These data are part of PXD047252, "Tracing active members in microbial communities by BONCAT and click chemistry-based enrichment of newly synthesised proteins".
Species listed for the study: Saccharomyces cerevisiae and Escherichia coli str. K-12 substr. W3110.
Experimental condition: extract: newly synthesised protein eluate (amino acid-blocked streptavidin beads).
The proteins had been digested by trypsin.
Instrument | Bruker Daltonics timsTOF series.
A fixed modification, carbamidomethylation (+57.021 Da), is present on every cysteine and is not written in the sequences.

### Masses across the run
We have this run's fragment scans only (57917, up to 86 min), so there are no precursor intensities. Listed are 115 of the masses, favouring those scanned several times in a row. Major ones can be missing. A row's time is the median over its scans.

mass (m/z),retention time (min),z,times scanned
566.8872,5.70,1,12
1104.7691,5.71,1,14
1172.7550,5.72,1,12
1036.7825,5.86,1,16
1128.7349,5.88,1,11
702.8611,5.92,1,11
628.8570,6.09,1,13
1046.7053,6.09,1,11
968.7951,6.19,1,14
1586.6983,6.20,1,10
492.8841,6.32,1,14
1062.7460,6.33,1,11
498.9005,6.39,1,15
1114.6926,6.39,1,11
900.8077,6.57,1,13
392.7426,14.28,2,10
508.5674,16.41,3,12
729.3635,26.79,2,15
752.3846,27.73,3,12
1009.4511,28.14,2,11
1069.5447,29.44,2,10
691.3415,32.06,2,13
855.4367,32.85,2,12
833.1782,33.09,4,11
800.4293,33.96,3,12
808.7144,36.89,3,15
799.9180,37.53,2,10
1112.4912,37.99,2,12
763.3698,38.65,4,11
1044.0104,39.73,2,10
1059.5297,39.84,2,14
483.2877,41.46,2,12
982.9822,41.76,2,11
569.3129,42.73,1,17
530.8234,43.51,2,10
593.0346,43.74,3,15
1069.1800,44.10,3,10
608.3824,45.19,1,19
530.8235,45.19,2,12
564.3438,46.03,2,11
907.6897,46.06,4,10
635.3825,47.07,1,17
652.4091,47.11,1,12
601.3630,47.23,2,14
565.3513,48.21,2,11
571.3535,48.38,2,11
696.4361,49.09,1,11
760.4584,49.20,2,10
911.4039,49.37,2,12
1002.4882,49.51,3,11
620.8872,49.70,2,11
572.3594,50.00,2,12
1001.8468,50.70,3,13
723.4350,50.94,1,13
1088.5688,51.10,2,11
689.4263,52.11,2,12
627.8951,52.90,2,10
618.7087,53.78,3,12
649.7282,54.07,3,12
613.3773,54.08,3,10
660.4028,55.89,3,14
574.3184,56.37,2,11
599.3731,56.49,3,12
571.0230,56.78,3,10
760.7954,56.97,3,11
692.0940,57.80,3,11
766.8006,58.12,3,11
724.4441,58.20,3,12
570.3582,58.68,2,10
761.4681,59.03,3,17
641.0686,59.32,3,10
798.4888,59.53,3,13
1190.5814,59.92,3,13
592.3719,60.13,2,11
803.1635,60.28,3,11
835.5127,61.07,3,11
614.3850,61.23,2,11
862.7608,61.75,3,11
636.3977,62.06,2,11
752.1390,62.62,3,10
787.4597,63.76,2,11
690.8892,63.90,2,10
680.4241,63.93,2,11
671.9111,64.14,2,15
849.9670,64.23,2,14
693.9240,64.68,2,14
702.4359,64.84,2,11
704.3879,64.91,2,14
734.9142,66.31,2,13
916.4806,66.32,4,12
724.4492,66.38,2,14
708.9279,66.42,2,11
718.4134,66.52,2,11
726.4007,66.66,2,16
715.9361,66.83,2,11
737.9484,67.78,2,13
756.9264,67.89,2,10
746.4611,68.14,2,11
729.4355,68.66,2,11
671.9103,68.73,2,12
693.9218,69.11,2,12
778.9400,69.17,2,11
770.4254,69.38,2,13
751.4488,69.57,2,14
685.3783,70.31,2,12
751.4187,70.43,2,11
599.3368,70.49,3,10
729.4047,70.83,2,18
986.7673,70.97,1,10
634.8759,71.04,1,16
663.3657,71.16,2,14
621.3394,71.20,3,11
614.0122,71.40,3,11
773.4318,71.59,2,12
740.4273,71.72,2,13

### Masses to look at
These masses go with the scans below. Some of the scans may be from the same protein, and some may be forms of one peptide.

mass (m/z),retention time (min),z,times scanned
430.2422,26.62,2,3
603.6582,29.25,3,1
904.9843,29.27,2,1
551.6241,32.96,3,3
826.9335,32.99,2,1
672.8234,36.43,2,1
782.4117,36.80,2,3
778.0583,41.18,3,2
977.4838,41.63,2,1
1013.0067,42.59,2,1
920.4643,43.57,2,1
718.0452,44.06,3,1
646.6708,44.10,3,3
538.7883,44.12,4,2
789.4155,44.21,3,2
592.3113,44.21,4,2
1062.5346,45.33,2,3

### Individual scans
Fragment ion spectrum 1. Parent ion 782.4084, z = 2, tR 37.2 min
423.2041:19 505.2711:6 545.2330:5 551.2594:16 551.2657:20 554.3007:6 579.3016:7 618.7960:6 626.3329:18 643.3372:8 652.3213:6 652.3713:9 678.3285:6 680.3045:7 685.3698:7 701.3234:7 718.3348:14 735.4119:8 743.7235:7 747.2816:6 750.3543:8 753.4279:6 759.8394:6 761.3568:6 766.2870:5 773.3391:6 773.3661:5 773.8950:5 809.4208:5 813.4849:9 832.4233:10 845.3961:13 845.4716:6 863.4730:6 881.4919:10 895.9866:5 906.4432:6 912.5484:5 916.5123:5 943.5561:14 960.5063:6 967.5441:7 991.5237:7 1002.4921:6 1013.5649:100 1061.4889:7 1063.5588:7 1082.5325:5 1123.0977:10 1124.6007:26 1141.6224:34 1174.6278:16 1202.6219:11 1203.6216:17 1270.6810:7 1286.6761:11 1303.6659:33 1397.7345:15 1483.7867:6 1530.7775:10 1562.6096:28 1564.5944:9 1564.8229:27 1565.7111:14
Leading candidate: FFQQPALRDVTIE
Match probability: 99%
Could also be: none found
Annotated peaks: 1013.5649 = y9, 1141.6224 = y10, 1303.6659 = b11, 1124.6007 = y10-NH3, 423.2041 = b3, 626.3329 = y11-H2O++, 551.2594 = b4, 1174.6278 = a10, 1202.6219 = b10, 1286.6761 = b11-NH3, 832.4233 = b7, 643.3372 = b11-H2O++, 845.4716 = y7, 916.5123 = y8, 773.8950 = p-NH3++

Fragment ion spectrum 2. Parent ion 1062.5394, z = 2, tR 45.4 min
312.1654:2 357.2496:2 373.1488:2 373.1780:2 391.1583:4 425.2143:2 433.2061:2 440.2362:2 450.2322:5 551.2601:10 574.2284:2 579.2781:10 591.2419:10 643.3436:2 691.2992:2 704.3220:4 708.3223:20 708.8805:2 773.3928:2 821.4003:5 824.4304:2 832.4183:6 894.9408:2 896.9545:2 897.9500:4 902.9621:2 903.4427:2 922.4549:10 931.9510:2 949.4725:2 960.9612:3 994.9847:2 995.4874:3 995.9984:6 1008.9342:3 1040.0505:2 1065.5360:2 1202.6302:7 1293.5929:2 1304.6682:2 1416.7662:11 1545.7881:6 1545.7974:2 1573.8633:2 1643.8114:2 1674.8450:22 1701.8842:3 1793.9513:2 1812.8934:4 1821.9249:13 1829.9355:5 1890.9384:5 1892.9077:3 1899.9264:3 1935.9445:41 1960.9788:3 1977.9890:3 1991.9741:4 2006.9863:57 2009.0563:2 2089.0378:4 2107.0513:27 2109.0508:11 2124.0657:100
Against scan 1, the neutral mass is about 560.26 Da heavier. Recurring here: scan 1's b4 and b10. Moved by the same mass: scan 1's y10 to 1701.8842 (y15 here).
Leading candidate: FFQQPALRDVTIEEFNAV
Match probability: 99%
Could also be: none found
Annotated peaks: 2124.0657 = p, 2006.9863 = b17, 1935.9445 = b16, 1674.8450 = b14, 708.3223 = y6, 1821.9249 = b15, 1416.7662 = b12, 922.4549 = y8, 579.2781 = y5, 551.2601 = b4, 1202.6302 = b10, 1829.9355 = y16, 821.4003 = y7, 450.2322 = y4, 391.1583 = internal EFN, 1812.8934 = y16-NH3, 1701.8842 = y15, 995.4874 = b17-NH3++, 902.9621 = b15-NH3++, 773.3928 = b13++, 433.2061 = y4-NH3, 425.2143 = internal QQPA, 994.9847 = b17-H2O++, 708.8805 = b12++, 1545.7974 = b13, 691.2992 = y6-NH3, 373.1488 = internal EFN-H2O, 643.3436 = b11-H2O++

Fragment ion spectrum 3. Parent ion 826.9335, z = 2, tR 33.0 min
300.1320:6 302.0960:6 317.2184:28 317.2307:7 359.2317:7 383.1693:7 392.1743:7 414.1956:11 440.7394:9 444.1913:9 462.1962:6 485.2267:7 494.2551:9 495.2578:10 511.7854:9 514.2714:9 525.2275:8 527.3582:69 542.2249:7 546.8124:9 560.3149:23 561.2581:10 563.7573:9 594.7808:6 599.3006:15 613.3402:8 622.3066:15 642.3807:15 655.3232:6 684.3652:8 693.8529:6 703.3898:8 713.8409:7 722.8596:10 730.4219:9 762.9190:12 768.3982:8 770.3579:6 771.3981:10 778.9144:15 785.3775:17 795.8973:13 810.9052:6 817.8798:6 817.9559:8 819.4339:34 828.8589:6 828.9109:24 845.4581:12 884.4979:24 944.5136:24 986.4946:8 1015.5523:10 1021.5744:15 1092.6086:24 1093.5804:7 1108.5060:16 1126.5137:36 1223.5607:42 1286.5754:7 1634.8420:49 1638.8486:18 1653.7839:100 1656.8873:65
Leading candidate: EFNAVAHELDPIVAK
Match probability: 99%
Could also be: none found
Annotated peaks: 527.3582 = y5, 1223.5607 = b11, 1126.5137 = b10, 317.2184 = y3, 884.4979 = y8, 1092.6086 = y10, 1108.5060 = b10-H2O, 642.3807 = y6, 1021.5744 = y9, 561.2581 = b5, 546.8124 = y10++, 444.1913 = b4-H2O, 563.7573 = b10++, 462.1962 = b4

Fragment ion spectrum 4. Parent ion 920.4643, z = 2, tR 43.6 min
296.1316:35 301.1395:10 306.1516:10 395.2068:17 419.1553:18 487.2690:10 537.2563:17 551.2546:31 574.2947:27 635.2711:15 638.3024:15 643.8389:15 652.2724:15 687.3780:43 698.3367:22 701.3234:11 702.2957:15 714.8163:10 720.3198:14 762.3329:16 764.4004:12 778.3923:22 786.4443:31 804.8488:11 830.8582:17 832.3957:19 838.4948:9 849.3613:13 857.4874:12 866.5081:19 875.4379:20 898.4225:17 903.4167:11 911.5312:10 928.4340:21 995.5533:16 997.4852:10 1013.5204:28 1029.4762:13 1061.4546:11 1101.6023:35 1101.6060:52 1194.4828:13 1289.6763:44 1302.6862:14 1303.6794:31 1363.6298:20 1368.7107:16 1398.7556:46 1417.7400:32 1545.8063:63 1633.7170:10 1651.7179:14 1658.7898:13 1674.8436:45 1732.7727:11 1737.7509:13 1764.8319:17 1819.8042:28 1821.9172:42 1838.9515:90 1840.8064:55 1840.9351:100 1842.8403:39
Compared with scan 1, the neutral mass is about 276.11 Da heavier. The peaks in common include that scan's b4 and b11. Shifted by that mass: that scan's y9 to 1289.6763 (y11 here), y10 to 1417.7400 (y12 here).
Leading candidate: FFQQPALRDVTIEEF
Match probability: 65%
Could also be: none found
Annotated peaks: 1545.8063 = b13, 1398.7556 = b12-H2O, 1674.8436 = b14, 1289.6763 = y11, 1417.7400 = y12, 551.2546 = b4, 1303.6794 = b11, 537.2563 = y4, 395.2068 = a3, 638.3024 = y5, 764.4004 = b13-H2O++

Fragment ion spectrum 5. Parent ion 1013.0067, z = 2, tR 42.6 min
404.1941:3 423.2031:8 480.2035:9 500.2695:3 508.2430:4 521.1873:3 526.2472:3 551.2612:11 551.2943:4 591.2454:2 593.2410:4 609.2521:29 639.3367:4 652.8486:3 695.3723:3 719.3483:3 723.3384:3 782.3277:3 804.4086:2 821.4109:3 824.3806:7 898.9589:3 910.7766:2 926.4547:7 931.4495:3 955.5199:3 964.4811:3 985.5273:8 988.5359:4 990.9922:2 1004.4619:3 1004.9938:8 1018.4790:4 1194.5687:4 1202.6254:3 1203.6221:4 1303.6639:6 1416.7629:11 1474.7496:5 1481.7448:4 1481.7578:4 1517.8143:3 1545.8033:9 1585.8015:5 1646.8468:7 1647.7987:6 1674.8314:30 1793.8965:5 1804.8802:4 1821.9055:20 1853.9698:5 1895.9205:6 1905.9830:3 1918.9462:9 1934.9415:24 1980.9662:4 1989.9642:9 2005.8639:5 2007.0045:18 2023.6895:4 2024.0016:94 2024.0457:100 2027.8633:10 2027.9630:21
Compared with scan 2, the neutral mass is about 99.07 Da lighter. Shared peaks include scan 2's b4, b10, b12, b13, b14 and b15. Shifted by that mass: that scan's y5 to 480.2035 (y4 here), y6 to 609.2521 (y5 here).
Leading candidate: FFQQPALRDVTIEEFNA
Match probability: 99%
Could also be: none found
Annotated peaks: 1674.8314 = b14, 609.2521 = y5, 1821.9055 = b15, 1416.7629 = b12, 551.2612 = b4, 480.2035 = y4, 1918.9462 = b16-NH3, 1545.8033 = b13, 423.2031 = b3, 1646.8468 = a14, 1303.6639 = b11, 1474.7496 = y13, 1585.8015 = y14-NH3, 1804.8802 = b15-NH3, 1203.6221 = b10 isotope, 988.5359 = b8, 404.1941 = internal FQQ, 1202.6254 = b10, 719.3483 = b6, 1517.8143 = a13, 591.2454 = y5-H2O

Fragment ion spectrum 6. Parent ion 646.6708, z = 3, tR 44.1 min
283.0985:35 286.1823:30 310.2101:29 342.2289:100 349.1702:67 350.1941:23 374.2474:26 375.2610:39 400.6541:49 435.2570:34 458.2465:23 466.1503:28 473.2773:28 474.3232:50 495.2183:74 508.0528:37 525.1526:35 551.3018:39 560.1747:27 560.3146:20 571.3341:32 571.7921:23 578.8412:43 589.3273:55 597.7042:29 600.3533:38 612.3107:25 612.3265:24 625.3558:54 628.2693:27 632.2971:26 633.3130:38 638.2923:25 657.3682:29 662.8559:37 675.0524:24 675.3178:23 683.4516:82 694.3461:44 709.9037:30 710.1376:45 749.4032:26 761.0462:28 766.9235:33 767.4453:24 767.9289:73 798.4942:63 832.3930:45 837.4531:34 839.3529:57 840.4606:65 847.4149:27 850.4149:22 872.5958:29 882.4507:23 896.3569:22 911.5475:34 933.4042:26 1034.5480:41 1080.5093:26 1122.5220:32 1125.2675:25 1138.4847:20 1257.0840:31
Leading candidate: EEFNAVAHELDPIVAKR
Match probability: 99%
Could also be: none found
Annotated peaks: 342.2289 = y6++, 683.4516 = y6, 495.2183 = internal HELD, 840.4606 = y15++, 589.3273 = y10++, 766.9235 = y14++, 1122.5220 = b10-H2O, 286.1823 = y2-NH3, 709.9037 = y13++, 310.2101 = internal PIV, 374.2474 = y3, 882.4507 = b16++

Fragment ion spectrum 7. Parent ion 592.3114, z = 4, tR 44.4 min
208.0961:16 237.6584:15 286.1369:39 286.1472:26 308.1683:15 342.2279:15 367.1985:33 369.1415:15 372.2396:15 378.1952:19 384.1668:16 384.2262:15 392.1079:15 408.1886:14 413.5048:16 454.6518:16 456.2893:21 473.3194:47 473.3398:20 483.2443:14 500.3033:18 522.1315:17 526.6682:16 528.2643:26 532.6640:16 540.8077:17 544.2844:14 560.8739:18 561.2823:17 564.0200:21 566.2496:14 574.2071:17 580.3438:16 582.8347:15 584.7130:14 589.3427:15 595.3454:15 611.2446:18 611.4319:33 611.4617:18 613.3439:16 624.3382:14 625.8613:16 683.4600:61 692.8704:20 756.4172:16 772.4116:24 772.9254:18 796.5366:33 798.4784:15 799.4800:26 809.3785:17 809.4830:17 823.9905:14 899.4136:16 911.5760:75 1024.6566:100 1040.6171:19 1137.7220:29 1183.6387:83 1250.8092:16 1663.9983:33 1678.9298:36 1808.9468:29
Leading candidate: DVTIEEFNAVAHELDPIVAKR
Match probability: 90%
Could also be: none found
Annotated peaks: 911.5760 = y8, 683.4600 = y6, 473.3194 = y4, 1808.9468 = y16, 456.2893 = y8++, 1040.6171 = y9, 580.3438 = y10-H2O++, 589.3427 = y10++, 798.4784 = y7, 342.2279 = y6++

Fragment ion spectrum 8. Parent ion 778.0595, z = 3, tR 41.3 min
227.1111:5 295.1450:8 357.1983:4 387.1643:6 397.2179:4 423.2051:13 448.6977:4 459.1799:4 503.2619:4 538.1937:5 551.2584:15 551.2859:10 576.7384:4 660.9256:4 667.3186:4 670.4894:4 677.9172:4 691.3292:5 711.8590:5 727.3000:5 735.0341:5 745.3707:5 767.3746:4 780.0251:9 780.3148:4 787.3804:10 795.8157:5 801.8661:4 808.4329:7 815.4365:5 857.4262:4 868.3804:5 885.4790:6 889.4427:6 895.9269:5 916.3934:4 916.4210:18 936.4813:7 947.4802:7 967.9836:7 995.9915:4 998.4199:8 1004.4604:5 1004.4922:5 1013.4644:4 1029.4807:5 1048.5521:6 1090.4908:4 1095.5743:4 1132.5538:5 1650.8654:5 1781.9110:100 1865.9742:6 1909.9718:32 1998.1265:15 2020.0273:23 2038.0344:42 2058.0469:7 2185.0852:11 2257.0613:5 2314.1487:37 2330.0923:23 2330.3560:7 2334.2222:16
Relative to scan 2, this peptide measures about 208.09 Da heavier. Shared peaks include scan 2's b4. Shifted by that mass: scan 2's y5 to 787.3804 (y7 here), y6 to 916.4210 (y8 here), y7 to 1029.4807 (y9 here), y15 to 1909.9718 (y17 here), y16 to 2038.0344 (y18 here).
Leading candidate: FFQQPALRDVTIEEFNAVAH
Match probability: 90%
Could also be: none found
Annotated peaks: 1781.9110 = y16, 2038.0344 = y18, 1909.9718 = y17, 2020.0273 = y18-H2O, 916.4210 = y8, 551.2584 = b4, 423.2051 = b3, 2185.0852 = y19, 787.3804 = y7, 295.1450 = b2, 227.1111 = y2, 1029.4807 = y9, 397.2179 = y4

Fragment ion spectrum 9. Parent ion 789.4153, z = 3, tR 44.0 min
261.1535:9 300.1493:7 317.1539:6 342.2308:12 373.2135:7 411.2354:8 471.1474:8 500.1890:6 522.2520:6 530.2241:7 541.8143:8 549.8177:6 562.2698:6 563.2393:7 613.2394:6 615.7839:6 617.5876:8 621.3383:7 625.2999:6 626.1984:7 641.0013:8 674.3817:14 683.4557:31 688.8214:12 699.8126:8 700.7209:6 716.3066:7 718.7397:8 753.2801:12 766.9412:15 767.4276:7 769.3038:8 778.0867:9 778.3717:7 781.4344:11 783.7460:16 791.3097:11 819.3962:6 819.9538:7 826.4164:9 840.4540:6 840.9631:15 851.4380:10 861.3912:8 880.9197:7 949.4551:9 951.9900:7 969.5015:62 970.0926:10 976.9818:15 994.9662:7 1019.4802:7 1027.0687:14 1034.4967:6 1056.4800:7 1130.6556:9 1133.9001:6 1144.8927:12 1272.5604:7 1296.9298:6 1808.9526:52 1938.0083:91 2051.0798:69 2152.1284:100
The same neutral mass as scan 7, in a different charge state and at about the same time. Shared peaks include that scan's y6, y6++ and y16.
Leading candidate: DVTIEEFNAVAHELDPIVAKR
Match probability: 90%
Could also be: none found
Annotated peaks: 2152.1284 = y19, 1938.0083 = y17, 2051.0798 = y18, 969.5015 = y17++, 1808.9526 = y16, 683.4557 = y6, 783.7460 = p-NH3+++, 766.9412 = y14++, 674.3817 = y12++, 342.2308 = y6++, 1019.4802 = b9, 840.4540 = y15++

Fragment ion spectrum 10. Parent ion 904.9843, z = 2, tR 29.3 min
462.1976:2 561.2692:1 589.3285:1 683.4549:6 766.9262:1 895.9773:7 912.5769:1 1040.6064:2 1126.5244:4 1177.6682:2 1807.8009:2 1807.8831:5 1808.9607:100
Compared with scan 6, the neutral mass is about 129.04 Da lighter. Shared peaks include scan 6's y6, y10++ and y14++.
Leading candidate: EFNAVAHELDPIVAKR
Match probability: 90%
Could also be: none found
Annotated peaks: 1808.9607 = p, 895.9773 = p-H2O++, 683.4549 = y6, 1126.5244 = b10, 1040.6064 = y9, 1177.6682 = y10, 462.1976 = b4, 561.2692 = b5, 766.9262 = y14++, 589.3285 = y10++

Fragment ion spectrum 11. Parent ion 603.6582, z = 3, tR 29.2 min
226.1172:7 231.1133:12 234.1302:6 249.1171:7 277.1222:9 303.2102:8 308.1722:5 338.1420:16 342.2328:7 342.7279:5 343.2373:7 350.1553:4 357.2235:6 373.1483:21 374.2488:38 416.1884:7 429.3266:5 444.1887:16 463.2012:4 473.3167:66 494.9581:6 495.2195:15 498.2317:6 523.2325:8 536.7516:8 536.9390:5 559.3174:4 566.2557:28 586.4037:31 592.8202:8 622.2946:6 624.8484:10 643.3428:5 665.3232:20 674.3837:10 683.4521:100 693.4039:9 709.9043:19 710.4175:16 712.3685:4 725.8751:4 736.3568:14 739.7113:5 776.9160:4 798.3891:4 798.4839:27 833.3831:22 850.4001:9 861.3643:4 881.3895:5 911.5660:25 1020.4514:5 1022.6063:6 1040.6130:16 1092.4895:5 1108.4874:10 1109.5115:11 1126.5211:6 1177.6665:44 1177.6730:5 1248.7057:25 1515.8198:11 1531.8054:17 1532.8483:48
The same neutral mass as scan 10, at another charge and at about the same time. Shared peaks include scan 10's b10, y6, y9 and y10.
Leading candidate: EFNAVAHELDPIVAKR
Match probability: 99%
Could also be: none found
Annotated peaks: 683.4521 = y6, 473.3167 = y4, 1532.8483 = y14, 1177.6665 = y10, 374.2488 = y3, 586.4037 = y5, 798.4839 = y7, 911.5660 = y8, 1248.7057 = y11, 373.1483 = b3-H2O, 709.9043 = y13++, 444.1887 = b4-H2O, 1040.6130 = y9, 495.2195 = internal HELD, 1109.5115 = b10-NH3, 1515.8198 = y14-NH3, 624.8484 = y11++, 1108.4874 = b10-H2O, 674.3837 = y12++, 277.1222 = b2, 303.2102 = y2, 342.2328 = y6++, 1022.6063 = y9-H2O, 357.2235 = y3-NH3, 1126.5211 = b10, 308.1722 = internal VAH, 881.3895 = b8-NH3

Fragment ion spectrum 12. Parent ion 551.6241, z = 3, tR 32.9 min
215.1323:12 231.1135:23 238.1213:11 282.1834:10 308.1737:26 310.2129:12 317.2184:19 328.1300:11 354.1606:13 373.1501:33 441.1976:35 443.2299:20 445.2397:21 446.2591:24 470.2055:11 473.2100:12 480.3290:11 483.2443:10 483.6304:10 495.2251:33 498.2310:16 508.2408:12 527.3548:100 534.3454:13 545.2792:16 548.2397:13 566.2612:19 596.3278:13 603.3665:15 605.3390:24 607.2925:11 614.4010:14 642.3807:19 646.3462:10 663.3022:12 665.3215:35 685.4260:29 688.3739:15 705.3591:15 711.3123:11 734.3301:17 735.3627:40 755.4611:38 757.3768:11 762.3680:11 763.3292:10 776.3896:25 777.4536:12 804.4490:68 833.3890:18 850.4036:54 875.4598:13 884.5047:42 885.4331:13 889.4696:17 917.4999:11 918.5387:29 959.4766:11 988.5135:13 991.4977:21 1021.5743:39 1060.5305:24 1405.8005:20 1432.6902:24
The same neutral mass as scan 3, at another charge and at about the same time. The peaks in common include scan 3's y3, y5, y6, y8 and y9.
Leading candidate: EFNAVAHELDPIVAK
Match probability: 90%
Could also be: none found
Annotated peaks: 527.3548 = y5, 884.5047 = y8, 1021.5743 = y9, 755.4611 = y7, 441.1976 = b8-NH3++, 373.1501 = b3-H2O, 308.1737 = internal VAH, 642.3807 = y6, 317.2184 = y3, 310.2129 = internal PIV

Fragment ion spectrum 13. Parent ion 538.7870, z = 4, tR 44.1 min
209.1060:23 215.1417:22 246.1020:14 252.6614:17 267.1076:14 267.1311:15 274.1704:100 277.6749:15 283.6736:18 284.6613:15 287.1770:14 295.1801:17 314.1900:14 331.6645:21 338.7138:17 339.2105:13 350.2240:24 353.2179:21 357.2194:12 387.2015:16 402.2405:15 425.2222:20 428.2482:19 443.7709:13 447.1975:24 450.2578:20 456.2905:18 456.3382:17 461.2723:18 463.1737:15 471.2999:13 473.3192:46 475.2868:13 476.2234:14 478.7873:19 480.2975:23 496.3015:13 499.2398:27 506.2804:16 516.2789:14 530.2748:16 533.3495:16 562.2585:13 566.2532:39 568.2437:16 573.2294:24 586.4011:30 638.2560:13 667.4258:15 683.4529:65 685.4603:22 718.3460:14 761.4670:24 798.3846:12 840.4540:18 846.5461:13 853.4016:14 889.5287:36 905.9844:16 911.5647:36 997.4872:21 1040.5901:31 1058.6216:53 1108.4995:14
Compared with scan 7, this peptide measures about 214.10 Da lighter. The peaks in common include scan 7's y4, y6, y8 and y8++.
Leading candidate: TIEEFNAVAHELDPIVAKR
Match probability: 80%
Could also be: none found
Annotated peaks: 683.4529 = y6, 473.3192 = y4, 911.5647 = y8, 1040.5901 = y9, 586.4011 = y5, 215.1417 = b2, 840.4540 = y15++, 456.2905 = y8++, 357.2194 = y3-NH3

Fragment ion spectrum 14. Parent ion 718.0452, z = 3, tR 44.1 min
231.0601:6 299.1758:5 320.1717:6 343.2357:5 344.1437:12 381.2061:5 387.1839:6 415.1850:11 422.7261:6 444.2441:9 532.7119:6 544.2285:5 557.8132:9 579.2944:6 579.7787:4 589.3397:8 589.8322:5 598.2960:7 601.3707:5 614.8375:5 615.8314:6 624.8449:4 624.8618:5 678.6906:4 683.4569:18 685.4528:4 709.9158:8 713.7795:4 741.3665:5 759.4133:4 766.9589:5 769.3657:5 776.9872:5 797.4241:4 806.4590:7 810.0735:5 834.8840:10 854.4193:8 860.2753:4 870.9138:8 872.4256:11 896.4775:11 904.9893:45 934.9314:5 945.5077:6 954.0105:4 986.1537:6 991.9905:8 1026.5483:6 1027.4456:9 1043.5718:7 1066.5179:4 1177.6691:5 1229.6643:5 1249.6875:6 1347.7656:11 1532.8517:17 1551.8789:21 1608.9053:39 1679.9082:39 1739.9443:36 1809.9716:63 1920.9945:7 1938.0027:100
Compared with scan 6, this peptide measures about 214.12 Da heavier. Recurring here: scan 6's y6, y10++ and y13++.
Leading candidate: TIEEFNAVAHELDPIVAKR
Match probability: 99%
Could also be: none found
Annotated peaks: 1938.0027 = y17, 904.9893 = y16++, 1679.9082 = y15, 683.4569 = y6, 1532.8517 = y14, 1347.7656 = y12, 896.4775 = y16-NH3++, 589.3397 = y10++, 709.9158 = y13++, 1920.9945 = y17-NH3, 1177.6691 = y10, 624.8618 = y11++

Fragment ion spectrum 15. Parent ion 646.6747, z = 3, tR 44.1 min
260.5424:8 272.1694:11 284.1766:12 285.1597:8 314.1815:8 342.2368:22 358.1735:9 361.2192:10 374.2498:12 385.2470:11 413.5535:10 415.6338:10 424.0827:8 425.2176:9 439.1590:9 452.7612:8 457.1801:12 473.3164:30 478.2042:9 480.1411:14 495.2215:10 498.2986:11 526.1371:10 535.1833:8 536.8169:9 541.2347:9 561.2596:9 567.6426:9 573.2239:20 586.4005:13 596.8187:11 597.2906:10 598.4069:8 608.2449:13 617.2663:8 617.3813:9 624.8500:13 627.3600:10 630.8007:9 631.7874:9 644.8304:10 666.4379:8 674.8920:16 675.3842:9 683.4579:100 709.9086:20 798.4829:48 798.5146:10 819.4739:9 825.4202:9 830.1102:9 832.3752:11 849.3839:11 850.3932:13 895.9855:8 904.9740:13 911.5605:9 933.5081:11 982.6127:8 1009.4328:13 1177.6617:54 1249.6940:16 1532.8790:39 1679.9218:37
The same precursor as scan 6 and at about the same time. Shared peaks include scan 6's y3, y6, y6++ and y13++.
Leading candidate: EEFNAVAHELDPIVAKR
Match probability: 99%
Could also be: none found
Annotated peaks: 683.4579 = y6, 1177.6617 = y10, 798.4829 = y7, 1679.9218 = y15, 473.3164 = y4, 342.2368 = y6++, 709.9086 = y13++, 573.2239 = b5-H2O, 904.9740 = y16++, 586.4005 = y5, 1009.4328 = b9-H2O, 624.8500 = y11++, 374.2498 = y3, 495.2215 = internal HELD, 911.5605 = y8, 895.9855 = y16-H2O++, 666.4379 = y6-NH3

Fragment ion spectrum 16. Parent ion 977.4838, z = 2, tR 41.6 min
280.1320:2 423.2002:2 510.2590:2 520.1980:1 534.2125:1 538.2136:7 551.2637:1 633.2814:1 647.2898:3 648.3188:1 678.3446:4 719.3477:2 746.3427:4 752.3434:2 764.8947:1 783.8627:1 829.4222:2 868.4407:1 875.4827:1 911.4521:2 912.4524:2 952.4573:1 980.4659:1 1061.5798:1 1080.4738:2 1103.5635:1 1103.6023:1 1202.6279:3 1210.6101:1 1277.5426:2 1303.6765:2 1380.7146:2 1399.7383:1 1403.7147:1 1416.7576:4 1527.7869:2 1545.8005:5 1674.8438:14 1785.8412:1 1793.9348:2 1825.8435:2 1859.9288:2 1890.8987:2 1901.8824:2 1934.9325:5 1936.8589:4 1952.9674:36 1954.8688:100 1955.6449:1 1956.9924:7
Against scan 5, the neutral mass is about 71.05 Da lighter. Shared peaks include scan 5's b3, b4, b6, b10, b11, b12, b13 and b14. Shifted by that mass: scan 5's y5 to 538.2136 (y4 here), y13 to 1403.7147 (y12 here).
Leading candidate: FFQQPALRDVTIEEFN
Match probability: 99%
Could also be: none found
Annotated peaks: 1674.8438 = b14, 538.2136 = y4, 1545.8005 = b13, 1416.7576 = b12, 1202.6279 = b10, 423.2002 = b3, 280.1320 = y2, 1527.7869 = b13-H2O, 752.3434 = y6, 1303.6765 = b11, 911.4521 = b15++, 719.3477 = b6, 764.8947 = b13-NH3++, 551.2637 = b4, 1403.7147 = y12, 633.2814 = y5-H2O, 648.3188 = b5, 1103.5635 = b9, 1399.7383 = b12-NH3, 520.1980 = y4-H2O

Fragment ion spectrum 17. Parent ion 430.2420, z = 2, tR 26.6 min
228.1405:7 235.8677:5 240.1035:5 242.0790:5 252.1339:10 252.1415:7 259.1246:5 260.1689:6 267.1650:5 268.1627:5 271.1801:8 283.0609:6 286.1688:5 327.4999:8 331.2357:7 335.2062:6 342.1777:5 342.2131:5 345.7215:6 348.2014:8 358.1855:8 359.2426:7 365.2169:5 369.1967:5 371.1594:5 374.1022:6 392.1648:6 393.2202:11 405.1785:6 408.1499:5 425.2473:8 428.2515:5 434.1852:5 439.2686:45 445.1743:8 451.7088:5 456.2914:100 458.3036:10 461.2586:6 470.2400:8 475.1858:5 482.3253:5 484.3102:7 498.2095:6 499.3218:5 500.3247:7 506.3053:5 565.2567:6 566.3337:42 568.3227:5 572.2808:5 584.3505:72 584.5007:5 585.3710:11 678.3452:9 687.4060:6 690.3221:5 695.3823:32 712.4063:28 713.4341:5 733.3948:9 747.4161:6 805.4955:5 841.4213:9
Leading candidate: FQQPALR
Match probability: 99%
Could also be: none found
Annotated peaks: 456.2914 = y4, 584.3505 = y5, 439.2686 = y4-NH3, 695.3823 = y6-NH3, 712.4063 = y6, 359.2426 = y3, 342.2131 = y3-NH3, 572.2808 = b5

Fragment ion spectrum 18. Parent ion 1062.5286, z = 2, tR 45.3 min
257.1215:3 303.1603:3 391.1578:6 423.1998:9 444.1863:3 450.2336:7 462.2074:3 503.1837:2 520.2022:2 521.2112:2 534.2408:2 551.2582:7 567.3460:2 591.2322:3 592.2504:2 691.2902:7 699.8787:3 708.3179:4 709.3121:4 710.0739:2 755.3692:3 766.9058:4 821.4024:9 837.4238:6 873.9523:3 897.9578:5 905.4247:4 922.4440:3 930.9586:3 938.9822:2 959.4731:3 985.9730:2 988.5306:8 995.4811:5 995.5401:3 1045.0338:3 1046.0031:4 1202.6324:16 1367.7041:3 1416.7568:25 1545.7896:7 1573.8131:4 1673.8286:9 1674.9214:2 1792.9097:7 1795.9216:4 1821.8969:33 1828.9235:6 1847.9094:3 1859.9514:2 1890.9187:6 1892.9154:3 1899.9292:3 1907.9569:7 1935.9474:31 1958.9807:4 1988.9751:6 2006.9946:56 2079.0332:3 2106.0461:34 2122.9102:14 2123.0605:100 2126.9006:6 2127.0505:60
The same precursor as scan 2 and at about the same time. Shared peaks include that scan's b13, b15, b16, b17, y4, y6, y7 and y8.
Leading candidate: FFQQPALRDVTIEEFNAV
Match probability: 90%
Could also be: none found
Annotated peaks: 2006.9946 = b17, 1821.8969 = b15, 1935.9474 = b16, 1416.7568 = b12, 1202.6324 = b10, 821.4024 = y7, 423.1998 = b3, 988.5306 = b8, 450.2336 = y4, 551.2582 = b4, 1907.9569 = a16, 691.2902 = y6-NH3, 1545.7896 = b13, 1988.9751 = b17-H2O, 391.1578 = internal EFN, 995.4811 = b17-NH3++, 708.3179 = y6, 1573.8131 = y14, 1958.9807 = y17-H2O, 905.4247 = y8-NH3, 922.4440 = y8, 959.4731 = b16-H2O++, 699.8787 = b12-H2O++, 303.1603 = y3, 257.1215 = internal QQ, 534.2408 = b4-NH3, 520.2022 = internal EEFN

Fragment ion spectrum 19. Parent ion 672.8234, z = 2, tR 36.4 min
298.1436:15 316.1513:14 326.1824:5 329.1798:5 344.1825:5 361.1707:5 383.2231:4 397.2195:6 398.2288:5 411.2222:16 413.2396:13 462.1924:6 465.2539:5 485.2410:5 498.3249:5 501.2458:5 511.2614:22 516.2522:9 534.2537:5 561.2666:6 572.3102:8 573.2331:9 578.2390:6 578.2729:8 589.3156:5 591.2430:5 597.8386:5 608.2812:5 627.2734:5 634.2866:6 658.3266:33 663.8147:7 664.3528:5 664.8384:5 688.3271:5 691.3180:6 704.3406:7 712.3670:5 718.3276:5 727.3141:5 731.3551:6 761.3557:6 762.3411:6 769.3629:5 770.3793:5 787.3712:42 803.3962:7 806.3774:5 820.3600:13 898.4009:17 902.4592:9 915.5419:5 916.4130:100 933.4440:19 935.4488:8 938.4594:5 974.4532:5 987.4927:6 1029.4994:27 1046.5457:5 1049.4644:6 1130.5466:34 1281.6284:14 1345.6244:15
Against scan 8, this peptide measures about 987.52 Da lighter. Shared peaks include scan 8's y4, y7, y8 and y9.
Leading candidate: DVTIEEFNAVAH
Match probability: 99%
Could also be: none found
Annotated peaks: 916.4130 = y8, 787.3712 = y7, 1130.5466 = y10, 658.3266 = y6, 1029.4994 = y9, 511.2614 = y5, 898.4009 = y8-H2O, 411.2222 = b4-H2O, 316.1513 = b3, 663.8147 = p-H2O++, 397.2195 = y4, 344.1825 = internal TIE, 769.3629 = y7-H2O, 326.1824 = y3

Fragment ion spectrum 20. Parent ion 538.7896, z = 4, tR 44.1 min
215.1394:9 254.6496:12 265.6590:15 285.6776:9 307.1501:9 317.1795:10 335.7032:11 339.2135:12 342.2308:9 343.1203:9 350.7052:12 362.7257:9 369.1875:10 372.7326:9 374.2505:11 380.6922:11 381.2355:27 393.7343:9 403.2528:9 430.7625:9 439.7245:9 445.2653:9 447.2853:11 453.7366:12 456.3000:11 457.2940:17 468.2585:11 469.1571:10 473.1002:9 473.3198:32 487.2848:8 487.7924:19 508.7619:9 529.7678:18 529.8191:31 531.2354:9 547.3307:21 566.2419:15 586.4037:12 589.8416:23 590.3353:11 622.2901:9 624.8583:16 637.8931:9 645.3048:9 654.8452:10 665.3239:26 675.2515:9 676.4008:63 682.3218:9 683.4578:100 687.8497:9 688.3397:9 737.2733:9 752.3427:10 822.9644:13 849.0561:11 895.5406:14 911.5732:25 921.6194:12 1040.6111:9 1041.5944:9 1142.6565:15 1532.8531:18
Same neutral mass as scan 14, in a different charge state and at about the same time. Recurring here: scan 14's y6, y11++ and y14.
Leading candidate: TIEEFNAVAHELDPIVAKR
Match probability: 99%
Could also be: none found
Annotated peaks: 683.4578 = y6, 473.3198 = y4, 911.5732 = y8, 1532.8531 = y14, 624.8583 = y11++, 586.4037 = y5, 374.2505 = y3, 447.2853 = y8-H2O++, 342.2308 = y6++, 1040.6111 = y9, 215.1394 = b2

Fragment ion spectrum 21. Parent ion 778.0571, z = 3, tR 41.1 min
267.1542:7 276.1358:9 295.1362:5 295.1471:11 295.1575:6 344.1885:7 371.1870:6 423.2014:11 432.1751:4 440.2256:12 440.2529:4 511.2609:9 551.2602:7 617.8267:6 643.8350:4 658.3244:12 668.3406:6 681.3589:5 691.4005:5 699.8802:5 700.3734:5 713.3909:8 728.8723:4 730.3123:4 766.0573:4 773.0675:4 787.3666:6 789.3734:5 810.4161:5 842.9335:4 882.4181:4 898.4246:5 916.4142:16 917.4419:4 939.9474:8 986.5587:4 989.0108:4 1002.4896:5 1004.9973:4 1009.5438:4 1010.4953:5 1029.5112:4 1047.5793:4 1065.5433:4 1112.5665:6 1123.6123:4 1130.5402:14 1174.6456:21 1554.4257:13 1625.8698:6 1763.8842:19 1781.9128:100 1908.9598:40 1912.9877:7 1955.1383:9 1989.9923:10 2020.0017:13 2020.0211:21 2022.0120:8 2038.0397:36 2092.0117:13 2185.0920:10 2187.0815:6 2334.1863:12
Same precursor as scan 8 and at about the same time. Shared peaks include scan 8's b2, b3, b4, y7, y8, y16, y18 and y19.
Leading candidate: FFQQPALRDVTIEEFNAVAH
Match probability: 99%
Could also be: none found
Annotated peaks: 1781.9128 = y16, 2038.0397 = y18, 2020.0211 = y18-H2O, 1763.8842 = y16-H2O, 916.4142 = y8, 1130.5402 = y10, 658.3244 = y6, 423.2014 = b3, 295.1471 = b2, 1989.9923 = b17-NH3, 2185.0920 = y19, 276.1358 = internal FQ, 511.2609 = y5, 551.2602 = b4, 787.3666 = y7, 699.8802 = b12-H2O++, 700.3734 = b12-NH3++, 842.9335 = y15++, 1029.5112 = y9, 643.8350 = b11-NH3++

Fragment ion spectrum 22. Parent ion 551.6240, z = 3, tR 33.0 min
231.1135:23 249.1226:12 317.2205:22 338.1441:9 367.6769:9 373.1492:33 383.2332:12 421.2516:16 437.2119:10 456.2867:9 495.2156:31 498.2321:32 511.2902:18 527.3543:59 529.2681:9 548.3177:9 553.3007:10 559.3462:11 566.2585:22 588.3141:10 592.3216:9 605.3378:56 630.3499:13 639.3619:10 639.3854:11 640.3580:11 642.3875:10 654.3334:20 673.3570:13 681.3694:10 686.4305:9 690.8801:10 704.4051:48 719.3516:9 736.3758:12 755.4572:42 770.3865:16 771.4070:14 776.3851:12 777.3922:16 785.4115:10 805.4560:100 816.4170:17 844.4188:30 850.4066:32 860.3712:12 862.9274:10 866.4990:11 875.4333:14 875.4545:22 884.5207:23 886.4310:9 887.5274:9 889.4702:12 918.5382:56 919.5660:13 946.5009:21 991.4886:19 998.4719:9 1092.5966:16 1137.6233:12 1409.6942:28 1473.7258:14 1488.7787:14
Same precursor as scan 12 and at about the same time. The peaks in common include that scan's y3, y5, y6, y7 and y8.
Leading candidate: EFNAVAHELDPIVAK
Match probability: 99%
Could also be: none found
Annotated peaks: 527.3543 = y5, 755.4572 = y7, 373.1492 = b3-H2O, 884.5207 = y8, 317.2205 = y3, 511.2902 = y9++, 1092.5966 = y10, 1488.7787 = b14-H2O, 249.1226 = a2, 866.4990 = y8-H2O, 642.3875 = y6

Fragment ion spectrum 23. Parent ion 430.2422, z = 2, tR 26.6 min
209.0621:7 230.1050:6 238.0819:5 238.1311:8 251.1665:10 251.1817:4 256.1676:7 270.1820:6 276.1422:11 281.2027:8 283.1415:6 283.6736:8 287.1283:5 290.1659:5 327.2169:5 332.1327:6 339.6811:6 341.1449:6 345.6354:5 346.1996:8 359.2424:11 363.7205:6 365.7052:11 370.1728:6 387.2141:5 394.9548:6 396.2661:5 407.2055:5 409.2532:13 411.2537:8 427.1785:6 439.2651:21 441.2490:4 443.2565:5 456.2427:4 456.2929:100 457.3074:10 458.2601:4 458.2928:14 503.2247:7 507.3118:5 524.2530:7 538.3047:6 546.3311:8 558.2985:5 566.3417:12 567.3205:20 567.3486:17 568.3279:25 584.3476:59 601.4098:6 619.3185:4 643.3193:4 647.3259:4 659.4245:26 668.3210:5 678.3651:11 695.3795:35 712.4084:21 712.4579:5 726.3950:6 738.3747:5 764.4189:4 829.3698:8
Same precursor as scan 17 and at about the same time. The peaks in common include that scan's y3, y4, y5 and y6.
Leading candidate: FQQPALR
Match probability: 99%
Could also be: none found
Annotated peaks: 456.2929 = y4, 584.3476 = y5, 695.3795 = y6-NH3, 712.4084 = y6, 439.2651 = y4-NH3, 567.3205 = y5-NH3, 359.2424 = y3

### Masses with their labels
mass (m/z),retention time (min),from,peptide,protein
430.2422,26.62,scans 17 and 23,FQQPALR,galK
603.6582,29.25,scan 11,EFNAVAHELDPIVAKR,galK
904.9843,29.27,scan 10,EFNAVAHELDPIVAKR,galK
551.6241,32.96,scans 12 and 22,EFNAVAHELDPIVAK,galK
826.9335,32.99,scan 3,EFNAVAHELDPIVAK,galK
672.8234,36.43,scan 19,DVTIEEFNAVAH,galK
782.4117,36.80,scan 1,FFQQPALRDVTIE,galK
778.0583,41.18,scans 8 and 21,FFQQPALRDVTIEEFNAVAH,galK
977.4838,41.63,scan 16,FFQQPALRDVTIEEFN,galK
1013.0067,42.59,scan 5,FFQQPALRDVTIEEFNA,galK
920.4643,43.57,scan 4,FFQQPALRDVTIEEF (uncertain),"galK, if the peptide is right"
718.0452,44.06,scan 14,TIEEFNAVAHELDPIVAKR,galK
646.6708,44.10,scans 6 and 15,EEFNAVAHELDPIVAKR,galK
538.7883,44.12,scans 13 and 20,TIEEFNAVAHELDPIVAKR,galK
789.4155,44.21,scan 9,DVTIEEFNAVAHELDPIVAKR,galK
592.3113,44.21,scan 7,DVTIEEFNAVAHELDPIVAKR,galK
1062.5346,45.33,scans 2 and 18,FFQQPALRDVTIEEFNAV,galK

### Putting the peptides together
- Scans 1, 2, 3, 5, 6, 7, 8, 9, 10, 11, 12, 14, 15, 16, 17, 18, 19, 20, 21, 22 and 23: 12 peptides of Galactokinase (galK, P0A6T4). These scans cover residues 236-264 of its 382 residues. Scans 4 and 13 may belong here too.